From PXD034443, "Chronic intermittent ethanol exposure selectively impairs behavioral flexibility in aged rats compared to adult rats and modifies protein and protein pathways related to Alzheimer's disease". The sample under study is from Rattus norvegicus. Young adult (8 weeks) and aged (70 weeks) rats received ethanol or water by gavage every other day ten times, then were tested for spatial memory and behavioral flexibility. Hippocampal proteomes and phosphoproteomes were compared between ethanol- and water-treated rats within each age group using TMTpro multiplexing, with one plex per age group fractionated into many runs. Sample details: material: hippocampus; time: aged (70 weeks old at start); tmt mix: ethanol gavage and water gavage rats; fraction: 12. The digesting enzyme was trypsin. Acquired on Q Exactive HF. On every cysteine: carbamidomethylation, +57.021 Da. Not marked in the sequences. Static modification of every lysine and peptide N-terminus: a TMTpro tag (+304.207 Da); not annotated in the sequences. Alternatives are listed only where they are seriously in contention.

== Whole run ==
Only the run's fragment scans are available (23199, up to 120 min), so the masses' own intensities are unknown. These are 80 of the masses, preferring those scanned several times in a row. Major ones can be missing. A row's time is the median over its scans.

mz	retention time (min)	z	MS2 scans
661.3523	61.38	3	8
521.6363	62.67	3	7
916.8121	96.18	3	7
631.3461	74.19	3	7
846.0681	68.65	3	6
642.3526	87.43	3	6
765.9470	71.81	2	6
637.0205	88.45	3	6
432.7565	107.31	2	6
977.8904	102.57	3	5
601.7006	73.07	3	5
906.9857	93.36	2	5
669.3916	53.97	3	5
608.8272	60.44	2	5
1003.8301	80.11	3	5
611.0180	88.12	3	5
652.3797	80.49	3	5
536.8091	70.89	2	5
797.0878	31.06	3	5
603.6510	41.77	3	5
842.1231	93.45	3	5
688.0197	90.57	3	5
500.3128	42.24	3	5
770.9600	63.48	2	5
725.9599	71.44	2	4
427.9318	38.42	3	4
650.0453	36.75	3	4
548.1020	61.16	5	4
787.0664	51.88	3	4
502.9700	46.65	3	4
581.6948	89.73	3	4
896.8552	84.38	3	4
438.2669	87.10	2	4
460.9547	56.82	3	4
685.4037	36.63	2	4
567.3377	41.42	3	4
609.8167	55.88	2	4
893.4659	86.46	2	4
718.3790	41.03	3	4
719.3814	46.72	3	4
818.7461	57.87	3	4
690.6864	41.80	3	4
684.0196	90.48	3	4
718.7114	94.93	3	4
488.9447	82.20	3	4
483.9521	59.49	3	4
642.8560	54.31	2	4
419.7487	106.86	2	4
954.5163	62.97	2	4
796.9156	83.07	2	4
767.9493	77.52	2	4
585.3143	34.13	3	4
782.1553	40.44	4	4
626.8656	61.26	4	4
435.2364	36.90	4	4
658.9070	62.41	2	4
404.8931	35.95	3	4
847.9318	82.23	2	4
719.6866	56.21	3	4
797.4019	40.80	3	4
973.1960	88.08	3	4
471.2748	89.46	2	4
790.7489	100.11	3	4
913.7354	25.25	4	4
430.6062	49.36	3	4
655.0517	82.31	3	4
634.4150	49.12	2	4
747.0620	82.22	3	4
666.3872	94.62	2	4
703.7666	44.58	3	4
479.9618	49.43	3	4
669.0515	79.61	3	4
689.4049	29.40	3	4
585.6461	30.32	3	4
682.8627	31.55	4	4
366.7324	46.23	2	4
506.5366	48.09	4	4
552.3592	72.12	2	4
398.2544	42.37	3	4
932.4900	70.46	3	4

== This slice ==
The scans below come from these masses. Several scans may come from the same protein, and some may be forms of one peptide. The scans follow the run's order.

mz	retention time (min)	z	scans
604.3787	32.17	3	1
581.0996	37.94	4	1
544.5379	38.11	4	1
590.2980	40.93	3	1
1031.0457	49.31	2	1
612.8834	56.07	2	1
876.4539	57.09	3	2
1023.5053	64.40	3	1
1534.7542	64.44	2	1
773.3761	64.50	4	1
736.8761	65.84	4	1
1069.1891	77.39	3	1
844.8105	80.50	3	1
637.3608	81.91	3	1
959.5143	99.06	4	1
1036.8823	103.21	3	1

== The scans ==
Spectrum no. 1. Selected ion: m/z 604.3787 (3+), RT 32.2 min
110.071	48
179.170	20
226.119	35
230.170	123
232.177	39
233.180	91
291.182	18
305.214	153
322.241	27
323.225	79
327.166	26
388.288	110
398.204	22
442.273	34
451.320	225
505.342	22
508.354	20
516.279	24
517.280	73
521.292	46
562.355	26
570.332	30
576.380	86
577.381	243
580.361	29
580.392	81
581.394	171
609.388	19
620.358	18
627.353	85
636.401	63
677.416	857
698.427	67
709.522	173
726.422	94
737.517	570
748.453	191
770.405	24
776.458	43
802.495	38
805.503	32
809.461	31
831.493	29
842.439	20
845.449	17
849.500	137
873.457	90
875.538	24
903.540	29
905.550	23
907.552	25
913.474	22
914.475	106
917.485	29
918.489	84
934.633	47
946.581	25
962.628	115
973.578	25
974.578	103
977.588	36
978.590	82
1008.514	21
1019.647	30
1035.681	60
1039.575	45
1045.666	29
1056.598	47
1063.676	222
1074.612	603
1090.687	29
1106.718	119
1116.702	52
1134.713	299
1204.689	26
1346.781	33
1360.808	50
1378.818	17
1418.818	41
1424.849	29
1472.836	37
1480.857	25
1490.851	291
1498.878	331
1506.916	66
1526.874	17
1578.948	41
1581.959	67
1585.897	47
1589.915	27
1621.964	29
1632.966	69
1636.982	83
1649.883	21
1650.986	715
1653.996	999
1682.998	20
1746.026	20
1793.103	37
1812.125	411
Fragment ions:
451.320 → y1 +K
580.361 → y2 +E
677.416 → y3 +P
748.453 → y4 +A
849.500 → y5 +T
1074.612 → y7 +PQ
737.517 → b1 +K
962.628 → b3 +PQ
1063.676 → b4 +T
1134.713 → b5 +A
1360.808 → b7 +PE
562.355 → y2-H2O
831.493 → y5-H2O
1056.598 → y7-H2O
1045.666 → b4-H2O
1116.702 → b5-H2O
709.522 → a1
934.633 → a3
1035.681 → a4
1106.718 → a5
327.166 → int(PQT)
398.204 → int(PQTA)
305.214 → intact tag
ID: KPQTAPEK
Posterior probability: 99%
Alternative assignments: none close

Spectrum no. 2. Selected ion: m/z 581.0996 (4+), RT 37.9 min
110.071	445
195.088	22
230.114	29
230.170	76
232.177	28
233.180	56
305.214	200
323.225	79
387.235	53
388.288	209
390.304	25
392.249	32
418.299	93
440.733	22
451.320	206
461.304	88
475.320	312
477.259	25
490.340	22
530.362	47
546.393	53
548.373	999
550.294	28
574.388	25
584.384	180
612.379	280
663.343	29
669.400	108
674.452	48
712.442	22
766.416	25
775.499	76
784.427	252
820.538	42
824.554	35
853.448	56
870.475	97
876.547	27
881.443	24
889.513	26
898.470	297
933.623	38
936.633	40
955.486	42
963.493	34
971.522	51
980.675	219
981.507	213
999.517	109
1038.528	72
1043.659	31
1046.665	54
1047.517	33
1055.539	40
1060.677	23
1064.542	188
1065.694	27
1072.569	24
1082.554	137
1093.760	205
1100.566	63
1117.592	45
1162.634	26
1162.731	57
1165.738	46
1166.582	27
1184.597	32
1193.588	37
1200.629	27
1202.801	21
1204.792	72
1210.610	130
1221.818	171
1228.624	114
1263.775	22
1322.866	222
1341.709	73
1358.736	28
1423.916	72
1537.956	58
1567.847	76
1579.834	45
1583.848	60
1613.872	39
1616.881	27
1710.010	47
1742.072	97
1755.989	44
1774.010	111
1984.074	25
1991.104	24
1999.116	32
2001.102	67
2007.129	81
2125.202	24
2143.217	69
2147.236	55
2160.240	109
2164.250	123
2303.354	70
Fragment ions:
451.320 → y1 +K
548.373 → y2 +P
980.675 → y3 +K
1093.760 → y4 +L
1221.818 → y5 +Q
1322.866 → y6 +T
1423.916 → y7 +T
1537.956 → y8 +N
1710.010 → y10 +GD
418.299 → b1 +L
475.320 → b2 +G
612.379 → b3 +H
669.400 → b4 +G
784.427 → b5 +D
898.470 → b6 +N
999.517 → b7 +T
1100.566 → b8 +T
1228.624 → b9 +Q
1341.709 → b10 +L
1774.010 → b11 +K
530.362 → y2-H2O
1204.792 → y5-NH3
766.416 → b5-H2O
881.443 → b6-NH3
440.733 → b6-H2O²⁺
981.507 → b7-H2O
1082.554 → b8-H2O
1210.610 → b9-H2O
1755.989 → b11-H2O
390.304 → a1
584.384 → a3
870.475 → a6
971.522 → a7
1072.569 → a8
1200.629 → a9
195.088 → int(GH)
230.114 → int(TQ)
546.393 → int(LK)
674.452 → int(QLK)
775.499 → int(TQLK)
110.071 → H immonium
305.214 → intact tag
ID: LGHGDNTTQLKPK
Posterior probability: 99%
Alternative assignments: none close

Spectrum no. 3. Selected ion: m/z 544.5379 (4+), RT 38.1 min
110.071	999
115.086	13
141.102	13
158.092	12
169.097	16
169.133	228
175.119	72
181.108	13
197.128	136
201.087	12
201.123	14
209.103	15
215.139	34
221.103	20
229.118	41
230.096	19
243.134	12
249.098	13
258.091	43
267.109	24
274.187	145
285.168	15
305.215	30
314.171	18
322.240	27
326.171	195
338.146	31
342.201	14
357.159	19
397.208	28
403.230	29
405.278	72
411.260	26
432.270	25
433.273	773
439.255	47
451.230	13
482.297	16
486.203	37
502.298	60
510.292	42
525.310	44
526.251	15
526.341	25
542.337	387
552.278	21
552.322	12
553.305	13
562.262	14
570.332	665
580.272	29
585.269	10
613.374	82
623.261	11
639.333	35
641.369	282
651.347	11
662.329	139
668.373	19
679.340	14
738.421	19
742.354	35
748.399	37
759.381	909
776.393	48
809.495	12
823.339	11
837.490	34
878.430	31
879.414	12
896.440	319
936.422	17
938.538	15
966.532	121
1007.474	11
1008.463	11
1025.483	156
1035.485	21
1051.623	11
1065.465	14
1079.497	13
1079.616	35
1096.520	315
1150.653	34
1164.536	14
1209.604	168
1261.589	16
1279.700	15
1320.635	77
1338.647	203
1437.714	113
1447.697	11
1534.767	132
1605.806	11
Fragment ions:
175.119 → y1 +R
274.187 → y2 +V
403.230 → y3 +E
502.298 → y4 +V
662.329 → y5 +C
759.381 → y6 +P
896.440 → y7 +H
1025.483 → y8 +E
1096.520 → y9 +A
1209.604 → y10 +I
1338.647 → y11 +E
1437.714 → y12 +V
1534.767 → y13 +P
1605.806 → y14 +A
433.273 → b1 +Q
570.332 → b2 +H
641.369 → b3 +A
738.421 → b4 +P
837.490 → b5 +V
966.532 → b6 +E
1079.616 → b7 +I
1150.653 → b8 +A
1279.700 → b9 +E
158.092 → y1-NH3
742.354 → y6-NH3
878.430 → y7-H2O
879.414 → y7-NH3
1007.474 → y8-H2O
1008.463 → y8-NH3
1079.497 → y9-NH3
1320.635 → y11-H2O
552.322 → b2-H2O
553.305 → b2-NH3
748.399 → b11-H2O²⁺
405.278 → a1
542.337 → a2
613.374 → a3
809.495 → a5
938.538 → a6
1051.623 → a7
141.102 → int(AP-CO)
169.097 → int(AP)
169.133 → int(PV-CO)
181.108 → int(HA-CO)
197.128 → int(PV)
201.087 → int(AE)
201.123 → int(VE-CO)
209.103 → int(HA)
215.139 → int(EI-CO)
229.118 → int(VE)
230.096 → int(PC-CO)
243.134 → int(EI)
249.098 → int(EH-H2O)
258.091 → int(PC)
267.109 → int(EH)
314.171 → int(EIA)
326.171 → int(PVE)
338.146 → int(AEH)
342.201 → int(VEI)
357.159 → int(PCV)
397.208 → int(APVE)
439.255 → int(PVEI)
451.230 → int(IAEH)
486.203 → int(PCVE)
510.292 → int(PVEIA)
585.269 → int(PCVEV)
639.333 → int(PVEIAE)
110.071 → H immonium
305.215 → intact tag
ID: QHAPVEIAEHPCVEVR
Posterior probability: 99%
Alternative assignments: none close

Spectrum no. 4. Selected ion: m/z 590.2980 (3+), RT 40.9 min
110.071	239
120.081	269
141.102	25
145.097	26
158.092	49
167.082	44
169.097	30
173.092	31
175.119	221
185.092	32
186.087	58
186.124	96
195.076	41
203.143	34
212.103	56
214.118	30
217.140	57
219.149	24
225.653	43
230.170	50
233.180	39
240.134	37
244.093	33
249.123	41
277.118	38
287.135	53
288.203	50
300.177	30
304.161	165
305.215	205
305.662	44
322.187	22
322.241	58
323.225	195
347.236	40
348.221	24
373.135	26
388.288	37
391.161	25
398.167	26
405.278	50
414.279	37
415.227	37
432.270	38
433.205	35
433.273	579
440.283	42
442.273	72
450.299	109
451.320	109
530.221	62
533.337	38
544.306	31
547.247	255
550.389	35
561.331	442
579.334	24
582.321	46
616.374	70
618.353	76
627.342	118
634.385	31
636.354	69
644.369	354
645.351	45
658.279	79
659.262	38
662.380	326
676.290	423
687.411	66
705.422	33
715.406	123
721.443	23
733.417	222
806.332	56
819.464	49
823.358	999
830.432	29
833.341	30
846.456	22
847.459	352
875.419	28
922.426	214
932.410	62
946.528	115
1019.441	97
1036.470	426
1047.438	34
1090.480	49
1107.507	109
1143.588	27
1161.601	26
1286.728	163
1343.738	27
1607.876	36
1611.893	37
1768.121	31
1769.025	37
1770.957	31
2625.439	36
Fragment ions:
175.119 → y1 +R
304.161 → y2 +E
433.205 → y3 +E
547.247 → y4 +N
676.290 → y5 +E
823.358 → y6 +F
922.426 → y7 +V
1036.470 → y8 +N
1107.507 → y9 +A
433.273 → b1 +Q
561.331 → b2 +Q
662.380 → b3 +T
733.417 → b4 +A
847.459 → b5 +N
946.528 → b6 +V
158.092 → y1-NH3
287.135 → y2-NH3
530.221 → y4-NH3
658.279 → y5-H2O
659.262 → y5-NH3
806.332 → y6-NH3
1019.441 → y8-NH3
1090.480 → y9-NH3
544.306 → b2-NH3
644.369 → b3-H2O
645.351 → b3-NH3
715.406 → b4-H2O
830.432 → b5-NH3
405.278 → a1
533.337 → a2
634.385 → a3
705.422 → a4
819.464 → a5
145.097 → int(TA-CO)
173.092 → int(TA)
186.087 → int(AN)
186.124 → int(NV-CO)
214.118 → int(NV)
244.093 → int(EN)
249.123 → int(FE-CO)
277.118 → int(FE)
373.135 → int(ENE)
391.161 → int(FEN)
120.081 → F immonium
305.215 → intact tag
ID: QQTANVFENEER
Posterior probability: 99%
Alternative assignments: none close

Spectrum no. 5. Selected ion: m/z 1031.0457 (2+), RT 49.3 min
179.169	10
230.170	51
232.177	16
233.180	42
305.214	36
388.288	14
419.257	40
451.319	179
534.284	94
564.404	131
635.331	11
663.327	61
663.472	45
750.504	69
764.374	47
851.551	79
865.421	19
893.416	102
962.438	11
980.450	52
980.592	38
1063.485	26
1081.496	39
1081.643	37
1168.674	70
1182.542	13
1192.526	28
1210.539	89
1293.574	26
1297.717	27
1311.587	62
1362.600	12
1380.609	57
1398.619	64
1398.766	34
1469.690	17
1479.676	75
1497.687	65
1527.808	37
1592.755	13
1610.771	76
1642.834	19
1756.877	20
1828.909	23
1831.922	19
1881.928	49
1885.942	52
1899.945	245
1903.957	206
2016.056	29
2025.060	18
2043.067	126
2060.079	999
Fragment ions:
451.319 → y1 +K
564.404 → y2 +L
663.472 → y3 +V
750.504 → y4 +S
851.551 → y5 +T
980.592 → y6 +E
1081.643 → y7 +T
1168.674 → y8 +S
1297.717 → y9 +E
1398.766 → y10 +T
1527.808 → y11 +E
1642.834 → y12 +D
419.257 → b1 +N
534.284 → b2 +D
663.327 → b3 +E
764.374 → b4 +T
893.416 → b5 +E
980.450 → b6 +S
1081.496 → b7 +T
1210.539 → b8 +E
1311.587 → b9 +T
1398.619 → b10 +S
1497.687 → b11 +V
1610.771 → b12 +L
962.438 → b6-H2O
1063.485 → b7-H2O
1192.526 → b8-H2O
1293.574 → b9-H2O
1380.609 → b10-H2O
1479.676 → b11-H2O
1592.755 → b12-H2O
635.331 → a3
865.421 → a5
1182.542 → a8
1469.690 → a11
305.214 → intact tag
ID: NDETESTETSVLK
Posterior probability: 99%
Alternative assignments: none close

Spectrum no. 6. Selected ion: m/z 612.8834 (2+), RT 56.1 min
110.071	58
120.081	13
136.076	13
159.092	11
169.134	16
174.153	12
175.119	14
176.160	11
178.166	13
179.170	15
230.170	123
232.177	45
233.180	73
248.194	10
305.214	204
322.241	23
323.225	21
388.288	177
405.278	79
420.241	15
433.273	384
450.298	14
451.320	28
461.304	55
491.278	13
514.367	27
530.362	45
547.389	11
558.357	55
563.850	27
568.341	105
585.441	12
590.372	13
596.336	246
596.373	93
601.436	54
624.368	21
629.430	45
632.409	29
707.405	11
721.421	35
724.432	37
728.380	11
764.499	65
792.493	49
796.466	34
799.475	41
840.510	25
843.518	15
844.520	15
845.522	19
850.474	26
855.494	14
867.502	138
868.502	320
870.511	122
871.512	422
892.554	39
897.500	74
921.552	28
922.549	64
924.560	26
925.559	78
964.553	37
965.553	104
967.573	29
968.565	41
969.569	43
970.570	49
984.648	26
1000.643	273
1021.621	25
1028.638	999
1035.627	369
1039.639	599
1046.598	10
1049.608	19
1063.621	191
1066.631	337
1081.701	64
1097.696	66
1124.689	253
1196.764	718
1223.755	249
Fragment ions: nothing assigned
ID: unknown

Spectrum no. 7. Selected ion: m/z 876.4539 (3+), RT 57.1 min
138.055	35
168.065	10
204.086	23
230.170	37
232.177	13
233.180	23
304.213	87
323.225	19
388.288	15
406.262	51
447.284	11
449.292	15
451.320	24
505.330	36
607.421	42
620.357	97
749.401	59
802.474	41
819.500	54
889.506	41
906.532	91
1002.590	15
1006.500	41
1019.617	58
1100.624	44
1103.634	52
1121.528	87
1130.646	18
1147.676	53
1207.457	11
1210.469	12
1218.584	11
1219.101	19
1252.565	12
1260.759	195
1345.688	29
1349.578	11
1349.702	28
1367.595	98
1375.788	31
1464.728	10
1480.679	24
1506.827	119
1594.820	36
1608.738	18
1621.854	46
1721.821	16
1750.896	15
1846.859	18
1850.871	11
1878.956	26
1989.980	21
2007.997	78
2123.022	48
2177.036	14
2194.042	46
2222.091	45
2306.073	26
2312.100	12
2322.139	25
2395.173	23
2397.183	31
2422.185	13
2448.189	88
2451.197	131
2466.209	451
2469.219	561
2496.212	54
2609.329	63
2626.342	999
Fragment ions:
451.320 → y1 +K
607.421 → y2 +R
304.213 → y2²⁺
819.500 → y4 +PD
906.532 → y5 +S
1019.617 → y6 +I
1147.676 → y7 +Q
1260.759 → y8 +L
1375.788 → y9 +D
1506.827 → y10 +M
1621.854 → y11 +D
1750.896 → y12 +E
1878.956 → y13 +Q
2007.997 → y14 +E
2123.022 → y15 +D
2222.091 → y16 +V
406.262 → b1 +T
505.330 → b2 +V
620.357 → b3 +D
749.401 → b4 +E
1006.500 → b6 +QE
1121.528 → b7 +D
1252.565 → b8 +M
1367.595 → b9 +D
1480.679 → b10 +L
1608.738 → b11 +Q
1721.821 → b12 +I
2177.036 → b16
802.474 → y4-NH3
889.506 → y5-NH3
1002.590 → y6-NH3
1130.646 → y7-NH3
1989.980 → y14-H2O
1349.578 → b9-H2O
ID: TVDEQEDMDLQISPDRK
Posterior probability: 99%
Alternative assignments: none close

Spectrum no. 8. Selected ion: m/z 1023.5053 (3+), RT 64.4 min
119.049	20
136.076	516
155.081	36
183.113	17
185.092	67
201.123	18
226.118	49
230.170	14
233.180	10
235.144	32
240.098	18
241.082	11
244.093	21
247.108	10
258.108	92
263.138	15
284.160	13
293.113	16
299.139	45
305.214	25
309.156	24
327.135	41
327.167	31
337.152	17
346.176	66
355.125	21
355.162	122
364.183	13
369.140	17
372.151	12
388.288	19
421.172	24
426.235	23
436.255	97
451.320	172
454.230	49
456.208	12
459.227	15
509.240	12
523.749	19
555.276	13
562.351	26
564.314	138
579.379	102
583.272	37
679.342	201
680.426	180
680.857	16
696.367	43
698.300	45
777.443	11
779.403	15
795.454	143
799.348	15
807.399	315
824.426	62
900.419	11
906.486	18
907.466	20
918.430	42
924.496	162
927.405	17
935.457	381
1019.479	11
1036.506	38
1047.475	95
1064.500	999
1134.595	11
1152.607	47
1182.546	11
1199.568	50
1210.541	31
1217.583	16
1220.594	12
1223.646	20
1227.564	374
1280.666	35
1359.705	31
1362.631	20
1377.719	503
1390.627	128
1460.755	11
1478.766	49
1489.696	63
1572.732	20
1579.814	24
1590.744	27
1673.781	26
Fragment ions:
451.320 → y1 +K
579.379 → y2 +Q
680.426 → y3 +T
795.454 → y4 +D
924.496 → y5 +E
1152.607 → y7 +EV
1223.646 → y8 +A
1280.666 → y9 +G
1377.719 → y10 +P
1478.766 → y11 +T
1579.814 → y12 +T
436.255 → b1 +M
564.314 → b2 +Q
679.342 → b3 +D
807.399 → b4 +Q
935.457 → b5 +Q
1064.500 → b6 +E
1227.564 → b7 +Y
1390.627 → b8 +Y
1489.696 → b9 +V
1590.744 → b10 +T
562.351 → y2-NH3
777.443 → y4-H2O
906.486 → y5-H2O
907.466 → y5-NH3
1134.595 → y7-H2O
1359.705 → y10-H2O
1460.755 → y11-H2O
918.430 → b5-NH3
1047.475 → b6-NH3
1210.541 → b7-NH3
1572.732 → b10-H2O
1673.781 → b11-H2O
779.403 → a4
1036.506 → a6
1199.568 → a7
1362.631 → a8
155.081 → int(PG)
183.113 → int(VT-H2O)
201.123 → int(VT)
226.118 → int(PGA)
235.144 → int(YV-CO)
240.098 → int(QE-H2O)
244.093 → int(QD)
258.108 → int(QE)
263.138 → int(YV)
293.113 → int(EY)
299.139 → int(YY-CO)
327.135 → int(YY)
327.167 → int(TPGA)
355.162 → int(PGAE)
372.151 → int(QDQ)
421.172 → int(QEY)
454.230 → int(PGAEV)
583.272 → int(PGAEVE)
136.076 → Y immonium
305.214 → intact tag
ID: MQDQQEYYVTTPGAEVEDTQK
Posterior probability: 99%
Alternative assignments: none close

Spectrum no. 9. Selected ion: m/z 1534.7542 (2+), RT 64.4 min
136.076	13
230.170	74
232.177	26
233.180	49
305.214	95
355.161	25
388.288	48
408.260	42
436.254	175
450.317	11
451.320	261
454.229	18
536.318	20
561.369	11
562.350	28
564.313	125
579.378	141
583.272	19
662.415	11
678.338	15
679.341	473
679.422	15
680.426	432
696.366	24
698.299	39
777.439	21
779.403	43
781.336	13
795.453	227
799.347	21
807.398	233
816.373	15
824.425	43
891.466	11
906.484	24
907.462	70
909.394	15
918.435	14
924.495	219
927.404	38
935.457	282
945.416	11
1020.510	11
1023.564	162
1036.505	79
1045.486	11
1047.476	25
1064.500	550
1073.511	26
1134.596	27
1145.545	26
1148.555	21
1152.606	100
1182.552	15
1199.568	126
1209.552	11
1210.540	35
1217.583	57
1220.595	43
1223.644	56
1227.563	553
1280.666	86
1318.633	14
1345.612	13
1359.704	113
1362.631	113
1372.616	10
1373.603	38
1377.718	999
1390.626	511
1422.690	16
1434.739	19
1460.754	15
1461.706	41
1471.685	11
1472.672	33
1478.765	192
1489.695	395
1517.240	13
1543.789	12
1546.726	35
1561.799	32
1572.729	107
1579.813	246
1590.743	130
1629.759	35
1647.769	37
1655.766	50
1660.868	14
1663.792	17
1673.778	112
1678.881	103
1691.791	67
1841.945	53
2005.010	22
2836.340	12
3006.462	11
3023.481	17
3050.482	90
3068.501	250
The same neutral mass as scan 8, at another charge and at about the same time. The peaks in common include that scan's y4, y5, y7, y8, y9, y10, y11 and y12.
Fragment ions:
451.320 → y1 +K
579.378 → y2 +Q
680.426 → y3 +T
795.453 → y4 +D
924.495 → y5 +E
1023.564 → y6 +V
1152.606 → y7 +E
1223.644 → y8 +A
1280.666 → y9 +G
1377.718 → y10 +P
1478.765 → y11 +T
1579.813 → y12 +T
1678.881 → y13 +V
1841.945 → y14 +Y
2005.010 → y15 +Y
436.254 → b1 +M
564.313 → b2 +Q
679.341 → b3 +D
807.398 → b4 +Q
935.457 → b5 +Q
1064.500 → b6 +E
1227.563 → b7 +Y
1390.626 → b8 +Y
1489.695 → b9 +V
1590.743 → b10 +T
1691.791 → b11 +T
561.369 → y2-H2O
562.350 → y2-NH3
662.415 → y3-H2O
777.439 → y4-H2O
906.484 → y5-H2O
907.462 → y5-NH3
1134.596 → y7-H2O
1359.704 → y10-H2O
1460.754 → y11-H2O
1561.799 → y12-H2O
1660.868 → y13-H2O
918.435 → b5-NH3
1047.476 → b6-NH3
1209.552 → b7-H2O
1210.540 → b7-NH3
1372.616 → b8-H2O
1373.603 → b8-NH3
1471.685 → b9-H2O
1472.672 → b9-NH3
1572.729 → b10-H2O
1673.778 → b11-H2O
408.260 → a1
536.318 → a2
779.403 → a4
1036.505 → a6
1199.568 → a7
1362.631 → a8
1461.706 → a9
1663.792 → a11
3068.501 → parent
355.161 → int(PGAE)
454.229 → int(PGAEV)
583.272 → int(PGAEVE)
136.076 → Y immonium
305.214 → intact tag
ID: MQDQQEYYVTTPGAEVEDTQK
Posterior probability: 99%
Alternative assignments: none close

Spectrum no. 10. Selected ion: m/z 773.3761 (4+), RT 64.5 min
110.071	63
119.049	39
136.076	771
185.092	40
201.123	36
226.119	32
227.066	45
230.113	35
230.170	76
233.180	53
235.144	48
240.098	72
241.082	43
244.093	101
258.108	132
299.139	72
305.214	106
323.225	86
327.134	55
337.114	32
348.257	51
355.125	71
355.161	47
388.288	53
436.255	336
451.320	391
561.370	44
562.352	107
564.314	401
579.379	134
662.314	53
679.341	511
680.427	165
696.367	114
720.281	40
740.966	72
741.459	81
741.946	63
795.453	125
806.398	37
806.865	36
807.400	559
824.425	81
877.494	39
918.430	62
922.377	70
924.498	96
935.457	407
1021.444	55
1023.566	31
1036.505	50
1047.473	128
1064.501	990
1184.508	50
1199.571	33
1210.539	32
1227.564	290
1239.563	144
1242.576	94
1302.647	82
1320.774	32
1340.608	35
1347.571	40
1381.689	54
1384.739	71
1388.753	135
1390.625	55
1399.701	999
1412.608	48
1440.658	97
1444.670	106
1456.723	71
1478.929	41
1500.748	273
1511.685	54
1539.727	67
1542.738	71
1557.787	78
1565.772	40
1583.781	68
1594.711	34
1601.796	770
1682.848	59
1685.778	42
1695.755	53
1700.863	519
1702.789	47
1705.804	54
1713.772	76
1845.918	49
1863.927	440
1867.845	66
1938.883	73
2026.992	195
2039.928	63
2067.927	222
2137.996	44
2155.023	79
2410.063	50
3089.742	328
Fragment ions: nothing assigned
ID: no reliable match

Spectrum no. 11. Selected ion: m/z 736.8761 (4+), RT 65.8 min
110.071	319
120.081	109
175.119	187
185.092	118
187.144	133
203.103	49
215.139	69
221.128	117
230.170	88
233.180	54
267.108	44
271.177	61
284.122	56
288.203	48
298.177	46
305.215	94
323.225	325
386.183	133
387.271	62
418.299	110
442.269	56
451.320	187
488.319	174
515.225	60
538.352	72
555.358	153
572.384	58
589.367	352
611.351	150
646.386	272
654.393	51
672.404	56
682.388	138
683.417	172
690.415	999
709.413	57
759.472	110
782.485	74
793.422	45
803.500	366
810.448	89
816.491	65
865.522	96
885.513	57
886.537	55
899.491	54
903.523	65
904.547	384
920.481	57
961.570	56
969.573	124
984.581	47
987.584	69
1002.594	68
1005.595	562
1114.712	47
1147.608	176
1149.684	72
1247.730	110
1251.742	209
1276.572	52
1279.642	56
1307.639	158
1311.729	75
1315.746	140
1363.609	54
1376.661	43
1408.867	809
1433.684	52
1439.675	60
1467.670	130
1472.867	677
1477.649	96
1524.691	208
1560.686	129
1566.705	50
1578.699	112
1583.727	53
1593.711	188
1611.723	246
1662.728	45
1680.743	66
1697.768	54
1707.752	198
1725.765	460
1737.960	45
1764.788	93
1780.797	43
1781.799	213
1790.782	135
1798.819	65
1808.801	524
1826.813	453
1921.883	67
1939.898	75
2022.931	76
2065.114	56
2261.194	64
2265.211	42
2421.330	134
Fragment ions:
175.119 → y1 +R
288.203 → y2 +L
387.271 → y3 +V
488.319 → y4 +T
589.367 → y5 +T
690.415 → y6 +T
803.500 → y7 +L
904.547 → y8 +T
1005.595 → y9 +T
920.481 → b5
1147.608 → b7 +LN
1307.639 → b8 +C
1467.670 → b9 +C
1524.691 → b10 +G
1611.723 → b11 +S
1725.765 → b12 +N
1826.813 → b13 +T
1939.898 → b14 +L
271.177 → y2-NH3
672.404 → y6-H2O
886.537 → y8-H2O
987.584 → y9-H2O
1593.711 → b11-H2O
1707.752 → b12-H2O
1808.801 → b13-H2O
1921.883 → b14-H2O
2022.931 → b15-H2O
1279.642 → a8
1439.675 → a9
1583.727 → a11
1697.768 → a12
1798.819 → a13
185.092 → int(TT-H2O)
187.144 → int(TL-CO)
203.103 → int(TT)
215.139 → int(TL)
267.108 → int(HE)
515.225 → int(FHET)
110.071 → H immonium
120.081 → F immonium
305.215 → intact tag
ID: TFHETLNCCGSNTLTTLTTTVLR
Posterior probability: 99%
Alternative assignments: none close

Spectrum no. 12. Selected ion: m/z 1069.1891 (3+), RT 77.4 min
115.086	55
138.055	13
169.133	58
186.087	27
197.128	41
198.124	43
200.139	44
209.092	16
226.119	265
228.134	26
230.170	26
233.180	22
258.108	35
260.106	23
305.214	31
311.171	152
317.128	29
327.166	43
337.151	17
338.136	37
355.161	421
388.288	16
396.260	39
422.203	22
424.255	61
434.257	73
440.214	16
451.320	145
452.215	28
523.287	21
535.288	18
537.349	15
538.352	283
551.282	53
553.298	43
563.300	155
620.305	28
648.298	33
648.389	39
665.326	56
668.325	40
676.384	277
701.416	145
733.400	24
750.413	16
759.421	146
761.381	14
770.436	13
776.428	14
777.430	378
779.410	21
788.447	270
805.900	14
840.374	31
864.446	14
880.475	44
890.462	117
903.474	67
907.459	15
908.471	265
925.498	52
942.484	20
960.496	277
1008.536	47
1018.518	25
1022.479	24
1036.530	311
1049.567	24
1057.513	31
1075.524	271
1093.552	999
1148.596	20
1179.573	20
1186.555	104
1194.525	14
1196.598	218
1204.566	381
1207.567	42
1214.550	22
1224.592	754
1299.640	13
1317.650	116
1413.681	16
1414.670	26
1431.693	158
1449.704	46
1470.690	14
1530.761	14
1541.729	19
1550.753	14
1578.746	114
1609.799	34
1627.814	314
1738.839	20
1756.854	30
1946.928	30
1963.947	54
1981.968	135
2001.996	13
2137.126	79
Fragment ions:
451.320 → y1 +K
538.352 → y2 +S
701.416 → y3 +Y
788.447 → y4 +S
903.474 → y5 +D
960.496 → y6 +G
1075.524 → y7 +D
1204.566 → y8 +E
1317.650 → y9 +I
1431.693 → y10 +N
1530.761 → y11 +V
1627.814 → y12 +P
1756.854 → y13 +E
1981.968 → y15 +PQ
434.257 → b1 +E
563.300 → b2 +E
676.384 → b3 +I
777.430 → b4 +T
908.471 → b5 +M
1036.530 → b6 +Q
1093.552 → b7 +G
1224.592 → b8 +M
1449.704 → b10 +PQ
1578.746 → b11 +E
2001.996 → b15
770.436 → y4-H2O
942.484 → y6-H2O
1057.513 → y7-H2O
1186.555 → y8-H2O
1299.640 → y9-H2O
1413.681 → y10-H2O
1414.670 → y10-NH3
1609.799 → y12-H2O
805.900 → y12-NH3²⁺
1738.839 → y13-H2O
1963.947 → y15-H2O
759.421 → b4-H2O
890.462 → b5-H2O
1018.518 → b6-H2O
1207.567 → b8-NH3
648.389 → a3
880.475 → a5
1008.536 → a6
1196.598 → a8
1550.753 → a11
169.133 → int(PV-CO)
186.087 → int(QG)
197.128 → int(PV)
198.124 → int(PQ-CO)
200.139 → int(NI-CO)
226.119 → int(PQ)
228.134 → int(NI)
258.108 → int(QE)
260.106 → int(MQ)
311.171 → int(PVN)
317.128 → int(MQG)
337.151 → int(PQE-H2O)
338.136 → int(SYS)
355.161 → int(PQE)
424.255 → int(PVNI)
440.214 → int(EPVN)
452.215 → int(PQEP)
551.282 → int(PQEPV)
553.298 → int(PVNIE)
665.326 → int(PQEPVN)
668.325 → int(PVNIED)
305.214 → intact tag
ID: EEITMQGMPQEPVNIEDGDSYSK
Posterior probability: 99%
Alternative assignments: none close

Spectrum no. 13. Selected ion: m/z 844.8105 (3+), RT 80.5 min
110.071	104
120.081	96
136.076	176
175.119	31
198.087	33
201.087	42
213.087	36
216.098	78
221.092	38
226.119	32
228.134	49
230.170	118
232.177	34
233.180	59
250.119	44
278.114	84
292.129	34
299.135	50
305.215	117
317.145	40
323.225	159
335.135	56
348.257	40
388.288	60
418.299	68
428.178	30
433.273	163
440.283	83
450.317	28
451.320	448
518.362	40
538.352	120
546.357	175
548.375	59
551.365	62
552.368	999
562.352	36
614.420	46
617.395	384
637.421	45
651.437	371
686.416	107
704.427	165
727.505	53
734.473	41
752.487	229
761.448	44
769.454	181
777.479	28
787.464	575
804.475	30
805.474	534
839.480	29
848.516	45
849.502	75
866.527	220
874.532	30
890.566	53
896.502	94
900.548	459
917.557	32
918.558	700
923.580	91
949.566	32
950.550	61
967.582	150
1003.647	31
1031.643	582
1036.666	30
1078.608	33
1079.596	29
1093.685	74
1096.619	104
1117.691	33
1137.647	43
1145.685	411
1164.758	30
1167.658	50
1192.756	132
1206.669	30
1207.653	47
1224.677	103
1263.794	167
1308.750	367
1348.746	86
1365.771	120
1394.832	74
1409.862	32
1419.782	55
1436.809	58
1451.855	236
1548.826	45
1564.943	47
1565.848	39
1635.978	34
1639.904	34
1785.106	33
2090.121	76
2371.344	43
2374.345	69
Fragment ions:
451.320 → y1 +K
552.368 → y2 +T
651.437 → y3 +V
752.487 → y4 +T
866.527 → y5 +N
967.582 → y6 +T
1096.619 → y7 +E
1167.658 → y8 +A
1224.677 → y9 +G
433.273 → b1 +Q
546.357 → b2 +I
617.395 → b3 +A
704.427 → b4 +S
805.474 → b5 +T
918.558 → b6 +L
1031.643 → b7 +L
1145.685 → b8 +N
1308.750 → b9 +Y
1365.771 → b10 +G
1436.809 → b11 +A
1565.848 → b12 +E
734.473 → y4-H2O
848.516 → y5-H2O
849.502 → y5-NH3
949.566 → y6-H2O
950.550 → y6-NH3
1078.608 → y7-H2O
1079.596 → y7-NH3
1206.669 → y9-H2O
1207.653 → y9-NH3
686.416 → b4-H2O
787.464 → b5-H2O
900.548 → b6-H2O
1348.746 → b10-NH3
1419.782 → b11-NH3
1548.826 → b12-NH3
518.362 → a2
777.479 → a5
890.566 → a6
1003.647 → a7
1117.691 → a8
198.087 → int(TN-H2O)
201.087 → int(AE)
216.098 → int(TN)
221.092 → int(YG)
228.134 → int(LN)
250.119 → int(NY-CO)
278.114 → int(NY)
292.129 → int(YGA)
299.135 → int(TNT-H2O)
317.145 → int(TNT)
335.135 → int(NYG)
136.076 → Y immonium
305.215 → intact tag
ID: QIASTLLNYGAETNTVTK
Posterior probability: 99%
Alternative assignments: none close

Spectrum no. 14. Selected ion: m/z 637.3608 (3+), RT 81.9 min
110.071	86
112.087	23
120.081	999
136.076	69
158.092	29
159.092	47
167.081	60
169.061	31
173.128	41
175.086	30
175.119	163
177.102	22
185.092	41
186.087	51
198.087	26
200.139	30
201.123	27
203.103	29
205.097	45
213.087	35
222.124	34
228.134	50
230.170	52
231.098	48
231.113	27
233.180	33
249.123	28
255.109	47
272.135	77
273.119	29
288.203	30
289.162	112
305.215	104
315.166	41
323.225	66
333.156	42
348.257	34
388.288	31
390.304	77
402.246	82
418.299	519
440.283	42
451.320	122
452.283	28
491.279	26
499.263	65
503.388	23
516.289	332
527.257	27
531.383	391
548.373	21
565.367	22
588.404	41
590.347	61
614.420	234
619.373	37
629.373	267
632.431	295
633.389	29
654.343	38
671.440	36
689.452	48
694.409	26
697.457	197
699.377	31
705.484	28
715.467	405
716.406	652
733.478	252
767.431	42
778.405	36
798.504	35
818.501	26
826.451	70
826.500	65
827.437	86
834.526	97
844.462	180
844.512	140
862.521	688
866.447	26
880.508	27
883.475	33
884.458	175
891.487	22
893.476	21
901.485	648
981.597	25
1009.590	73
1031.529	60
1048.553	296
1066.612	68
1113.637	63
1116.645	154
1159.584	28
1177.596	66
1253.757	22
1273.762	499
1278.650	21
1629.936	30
Fragment ions:
175.119 → y1 +R
289.162 → y2 +N
402.246 → y3 +I
516.289 → y4 +N
629.373 → y5 +I
716.406 → y6 +S
844.462 → y7 +Q
901.485 → y8 +G
1048.553 → y9 +F
1177.596 → y10 +E
1278.650 → y11 +T
418.299 → b1 +L
531.383 → b2 +L
632.431 → b3 +T
733.478 → b4 +T
862.521 → b5 +E
1009.590 → b6 +F
1066.612 → b7 +G
158.092 → y1-NH3
272.135 → y2-NH3
499.263 → y4-NH3
699.377 → y6-NH3
826.451 → y7-H2O
827.437 → y7-NH3
883.475 → y8-H2O
884.458 → y8-NH3
1031.529 → y9-NH3
1159.584 → y10-H2O
614.420 → b3-H2O
715.467 → b4-H2O
844.512 → b5-H2O
390.304 → a1
503.388 → a2
705.484 → a4
834.526 → a5
981.597 → a6
173.128 → int(SI-CO)
177.102 → int(FG-CO)
185.092 → int(TT-H2O)
186.087 → int(GQ)
200.139 → int(IN-CO)
201.123 → int(SI)
203.103 → int(TT)
205.097 → int(FG)
213.087 → int(TE-H2O)
228.134 → int(IN)
231.098 → int(TE)
255.109 → int(GQS-H2O)
273.119 → int(GQS)
315.166 → int(SIN)
333.156 → int(FGQ)
112.087 → R-NH3 immonium
120.081 → F immonium
305.215 → intact tag
ID: LLTTEFGQSININR
Posterior probability: 99%
Alternative assignments: none close

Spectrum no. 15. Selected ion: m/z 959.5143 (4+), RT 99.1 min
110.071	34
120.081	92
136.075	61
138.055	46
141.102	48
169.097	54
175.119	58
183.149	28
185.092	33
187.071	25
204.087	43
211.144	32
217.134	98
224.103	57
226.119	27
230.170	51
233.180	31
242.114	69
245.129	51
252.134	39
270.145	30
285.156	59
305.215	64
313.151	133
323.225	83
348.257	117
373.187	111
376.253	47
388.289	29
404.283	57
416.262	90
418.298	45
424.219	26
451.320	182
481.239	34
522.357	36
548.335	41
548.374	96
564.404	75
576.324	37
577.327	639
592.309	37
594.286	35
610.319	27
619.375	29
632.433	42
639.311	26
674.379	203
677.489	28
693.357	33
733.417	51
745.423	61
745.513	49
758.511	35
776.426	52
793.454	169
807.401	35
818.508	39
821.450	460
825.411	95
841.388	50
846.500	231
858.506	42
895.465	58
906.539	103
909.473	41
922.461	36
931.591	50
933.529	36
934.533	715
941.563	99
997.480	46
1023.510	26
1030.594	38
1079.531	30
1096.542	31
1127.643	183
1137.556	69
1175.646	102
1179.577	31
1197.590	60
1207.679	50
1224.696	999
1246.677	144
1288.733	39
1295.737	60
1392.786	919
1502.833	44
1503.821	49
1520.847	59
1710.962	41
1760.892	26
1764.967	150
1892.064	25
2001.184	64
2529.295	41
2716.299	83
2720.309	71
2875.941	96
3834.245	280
Fragment ions:
175.119 → y1 +R
416.262 → y3 +QL
745.423 → y6 +TLN(deam)
858.506 → y7 +L
1030.594 → y9 +AT
1127.643 → y10 +P
1224.696 → y11 +P
1295.737 → y12 +A
1392.786 → y13 +P
1520.847 → y14 +Q
1764.967 → y16 +PF
376.253 → b1 +A
577.327 → b3 +SN
674.379 → b4 +P
821.450 → b5 +F
934.533 → b6 +L
1175.646 → b9 +PSG
1246.677 → b10 +A
1207.679 → y11-NH3
1502.833 → y14-H2O
1503.821 → y14-NH3
348.257 → a1
793.454 → a5
906.539 → a6
141.102 → int(AP-CO)
169.097 → int(AP)
183.149 → int(LP-CO)
185.092 → int(PS)
211.144 → int(LP)
217.134 → int(PF-CO)
224.103 → int(PSG-H2O)
226.119 → int(QP)
242.114 → int(PSG)
245.129 → int(PF)
252.134 → int(PAT-H2O)
270.145 → int(PAT)
313.151 → int(TNP)
373.187 → int(PFQ)
424.219 → int(PATGP)
481.239 → int(PSGAPA)
120.081 → F immonium
305.215 → intact tag
ID: ASNPFLPSGAPATGPSVTNPFQPAPPATLTLN(deam)QLR
Posterior probability: 95%
Alternative assignments: none close

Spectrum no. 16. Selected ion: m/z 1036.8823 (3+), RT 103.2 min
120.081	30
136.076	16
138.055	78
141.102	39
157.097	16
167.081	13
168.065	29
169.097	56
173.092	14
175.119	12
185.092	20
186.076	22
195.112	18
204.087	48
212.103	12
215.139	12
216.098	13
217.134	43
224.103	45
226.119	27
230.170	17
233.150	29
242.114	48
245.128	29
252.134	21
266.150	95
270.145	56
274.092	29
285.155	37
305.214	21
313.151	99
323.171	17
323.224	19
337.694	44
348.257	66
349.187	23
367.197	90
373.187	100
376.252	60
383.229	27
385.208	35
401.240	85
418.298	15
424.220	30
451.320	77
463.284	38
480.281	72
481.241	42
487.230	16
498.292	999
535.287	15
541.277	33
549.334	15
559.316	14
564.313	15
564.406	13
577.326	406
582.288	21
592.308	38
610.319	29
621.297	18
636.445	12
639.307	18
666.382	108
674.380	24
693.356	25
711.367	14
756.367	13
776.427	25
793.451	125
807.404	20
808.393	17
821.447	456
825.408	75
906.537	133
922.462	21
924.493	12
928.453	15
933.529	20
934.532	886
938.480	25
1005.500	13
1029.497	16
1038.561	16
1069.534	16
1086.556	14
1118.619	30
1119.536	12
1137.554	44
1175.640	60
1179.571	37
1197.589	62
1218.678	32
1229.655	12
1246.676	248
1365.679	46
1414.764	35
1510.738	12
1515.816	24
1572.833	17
Compared with scan 15, the neutral mass is about 726.40 Da lighter. Recurring here: scan 15's b1, b3, b4, b5, b6, b9 and b10. Moved by the same mass: that scan's y10 to 401.240 (y4 here), y11 to 498.292 (y5 here), y13 to 666.382 (y7 here), y16 to 1038.561 (y10 here).
Fragment ions:
233.150 → y2 +TL
401.240 → y4 +PA
498.292 → y5 +P
666.382 → y7 +PA
1038.561 → y10 +PFQ
376.252 → b1 +A
463.284 → b2 +S
577.326 → b3 +N
674.380 → b4 +P
821.447 → b5 +F
934.532 → b6 +L
1118.619 → b8 +PS
1175.640 → b9 +G
1246.676 → b10 +A
1414.764 → b12 +PA
1515.816 → b13 +T
1572.833 → b14 +G
215.139 → y2-H2O
383.229 → y4-H2O
480.281 → y5-H2O
776.427 → y8-H2O
559.316 → b3-H2O
1229.655 → b10-NH3
348.257 → a1
549.334 → a3
793.451 → a5
906.537 → a6
1218.678 → a10
141.102 → int(AP-CO)
157.097 → int(PS-CO)
167.081 → int(PS-H2O)
169.097 → int(AP)
173.092 → int(AT)
185.092 → int(PS)
195.112 → int(PP)
212.103 → int(NP)
216.098 → int(TN)
217.134 → int(PF-CO)
224.103 → int(PSG-H2O)
226.119 → int(QP)
242.114 → int(PSG)
245.128 → int(PF)
252.134 → int(PAT-H2O)
266.150 → int(PAP)
270.145 → int(PAT)
313.151 → int(TNP)
367.197 → int(PPAT)
373.187 → int(PFQ)
385.208 → int(PSVT)
424.220 → int(PATGP)
481.241 → int(PSGAPA)
487.230 → int(NPFQ)
535.287 → int(PAPPAT)
541.277 → int(PFQPA)
120.081 → F immonium
305.214 → intact tag
ID: ASNPFLPSGAPATGPSVTNPFQPAPPATL
Posterior probability: 99%
Alternative assignments: none close

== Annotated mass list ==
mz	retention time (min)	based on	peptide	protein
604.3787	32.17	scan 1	KPQTAPEK	Ank2
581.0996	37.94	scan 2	LGHGDNTTQLKPK	Herc2
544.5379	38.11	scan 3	QHAPVEIAEHPCVEVR	Ank2
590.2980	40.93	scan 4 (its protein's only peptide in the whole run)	QQTANVFENEER	Napg (rests on one peptide)
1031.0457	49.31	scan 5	NDETESTETSVLK	Ank2
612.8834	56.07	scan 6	no label	-
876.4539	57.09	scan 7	TVDEQEDMDLQISPDRK	Ank2
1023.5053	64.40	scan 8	MQDQQEYYVTTPGAEVEDTQK	Ank2
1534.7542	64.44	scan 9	MQDQQEYYVTTPGAEVEDTQK	Ank2
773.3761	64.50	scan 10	no label	-
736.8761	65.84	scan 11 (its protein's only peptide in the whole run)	TFHETLNCCGSNTLTTLTTTVLR	26 kDa cell surface protein TAPA-1 (A6HYA2) (rests on one peptide)
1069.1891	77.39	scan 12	EEITMQGMPQEPVNIEDGDSYSK	Ank2
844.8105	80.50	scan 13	QIASTLLNYGAETNTVTK	Ank2
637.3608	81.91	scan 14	LLTTEFGQSININR	Herc2
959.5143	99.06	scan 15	ASNPFLPSGAPATGPSVTNPFQPAPPATLTLN(deam)QLR	Epn1
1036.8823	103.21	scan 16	ASNPFLPSGAPATGPSVTNPFQPAPPATL	Epn1

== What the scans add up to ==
- Scans 1, 3, 5, 7, 8, 9, 12 and 13: 7 peptides of Ankyrin 2 (Ank2, A0A0G2KAS9). These scans cover residues 658-675, 1491-1503, 1619-1634, 1668-1675, 2132-2148, 3762-3782 and 3911-3933 of its 4013 residues.
- Scans 2 and 14: 2 peptides of E3 ubiquitin-protein ligase HERC2 (Herc2, A0A0G2JUC9). These scans cover residues 3132-3144 and 3783-3796 of its 4836 residues.
- Scans 15 and 16: 2 peptides of Epsin-1 (Epn1, O88339). These scans cover residues 499-533 of its 575 residues.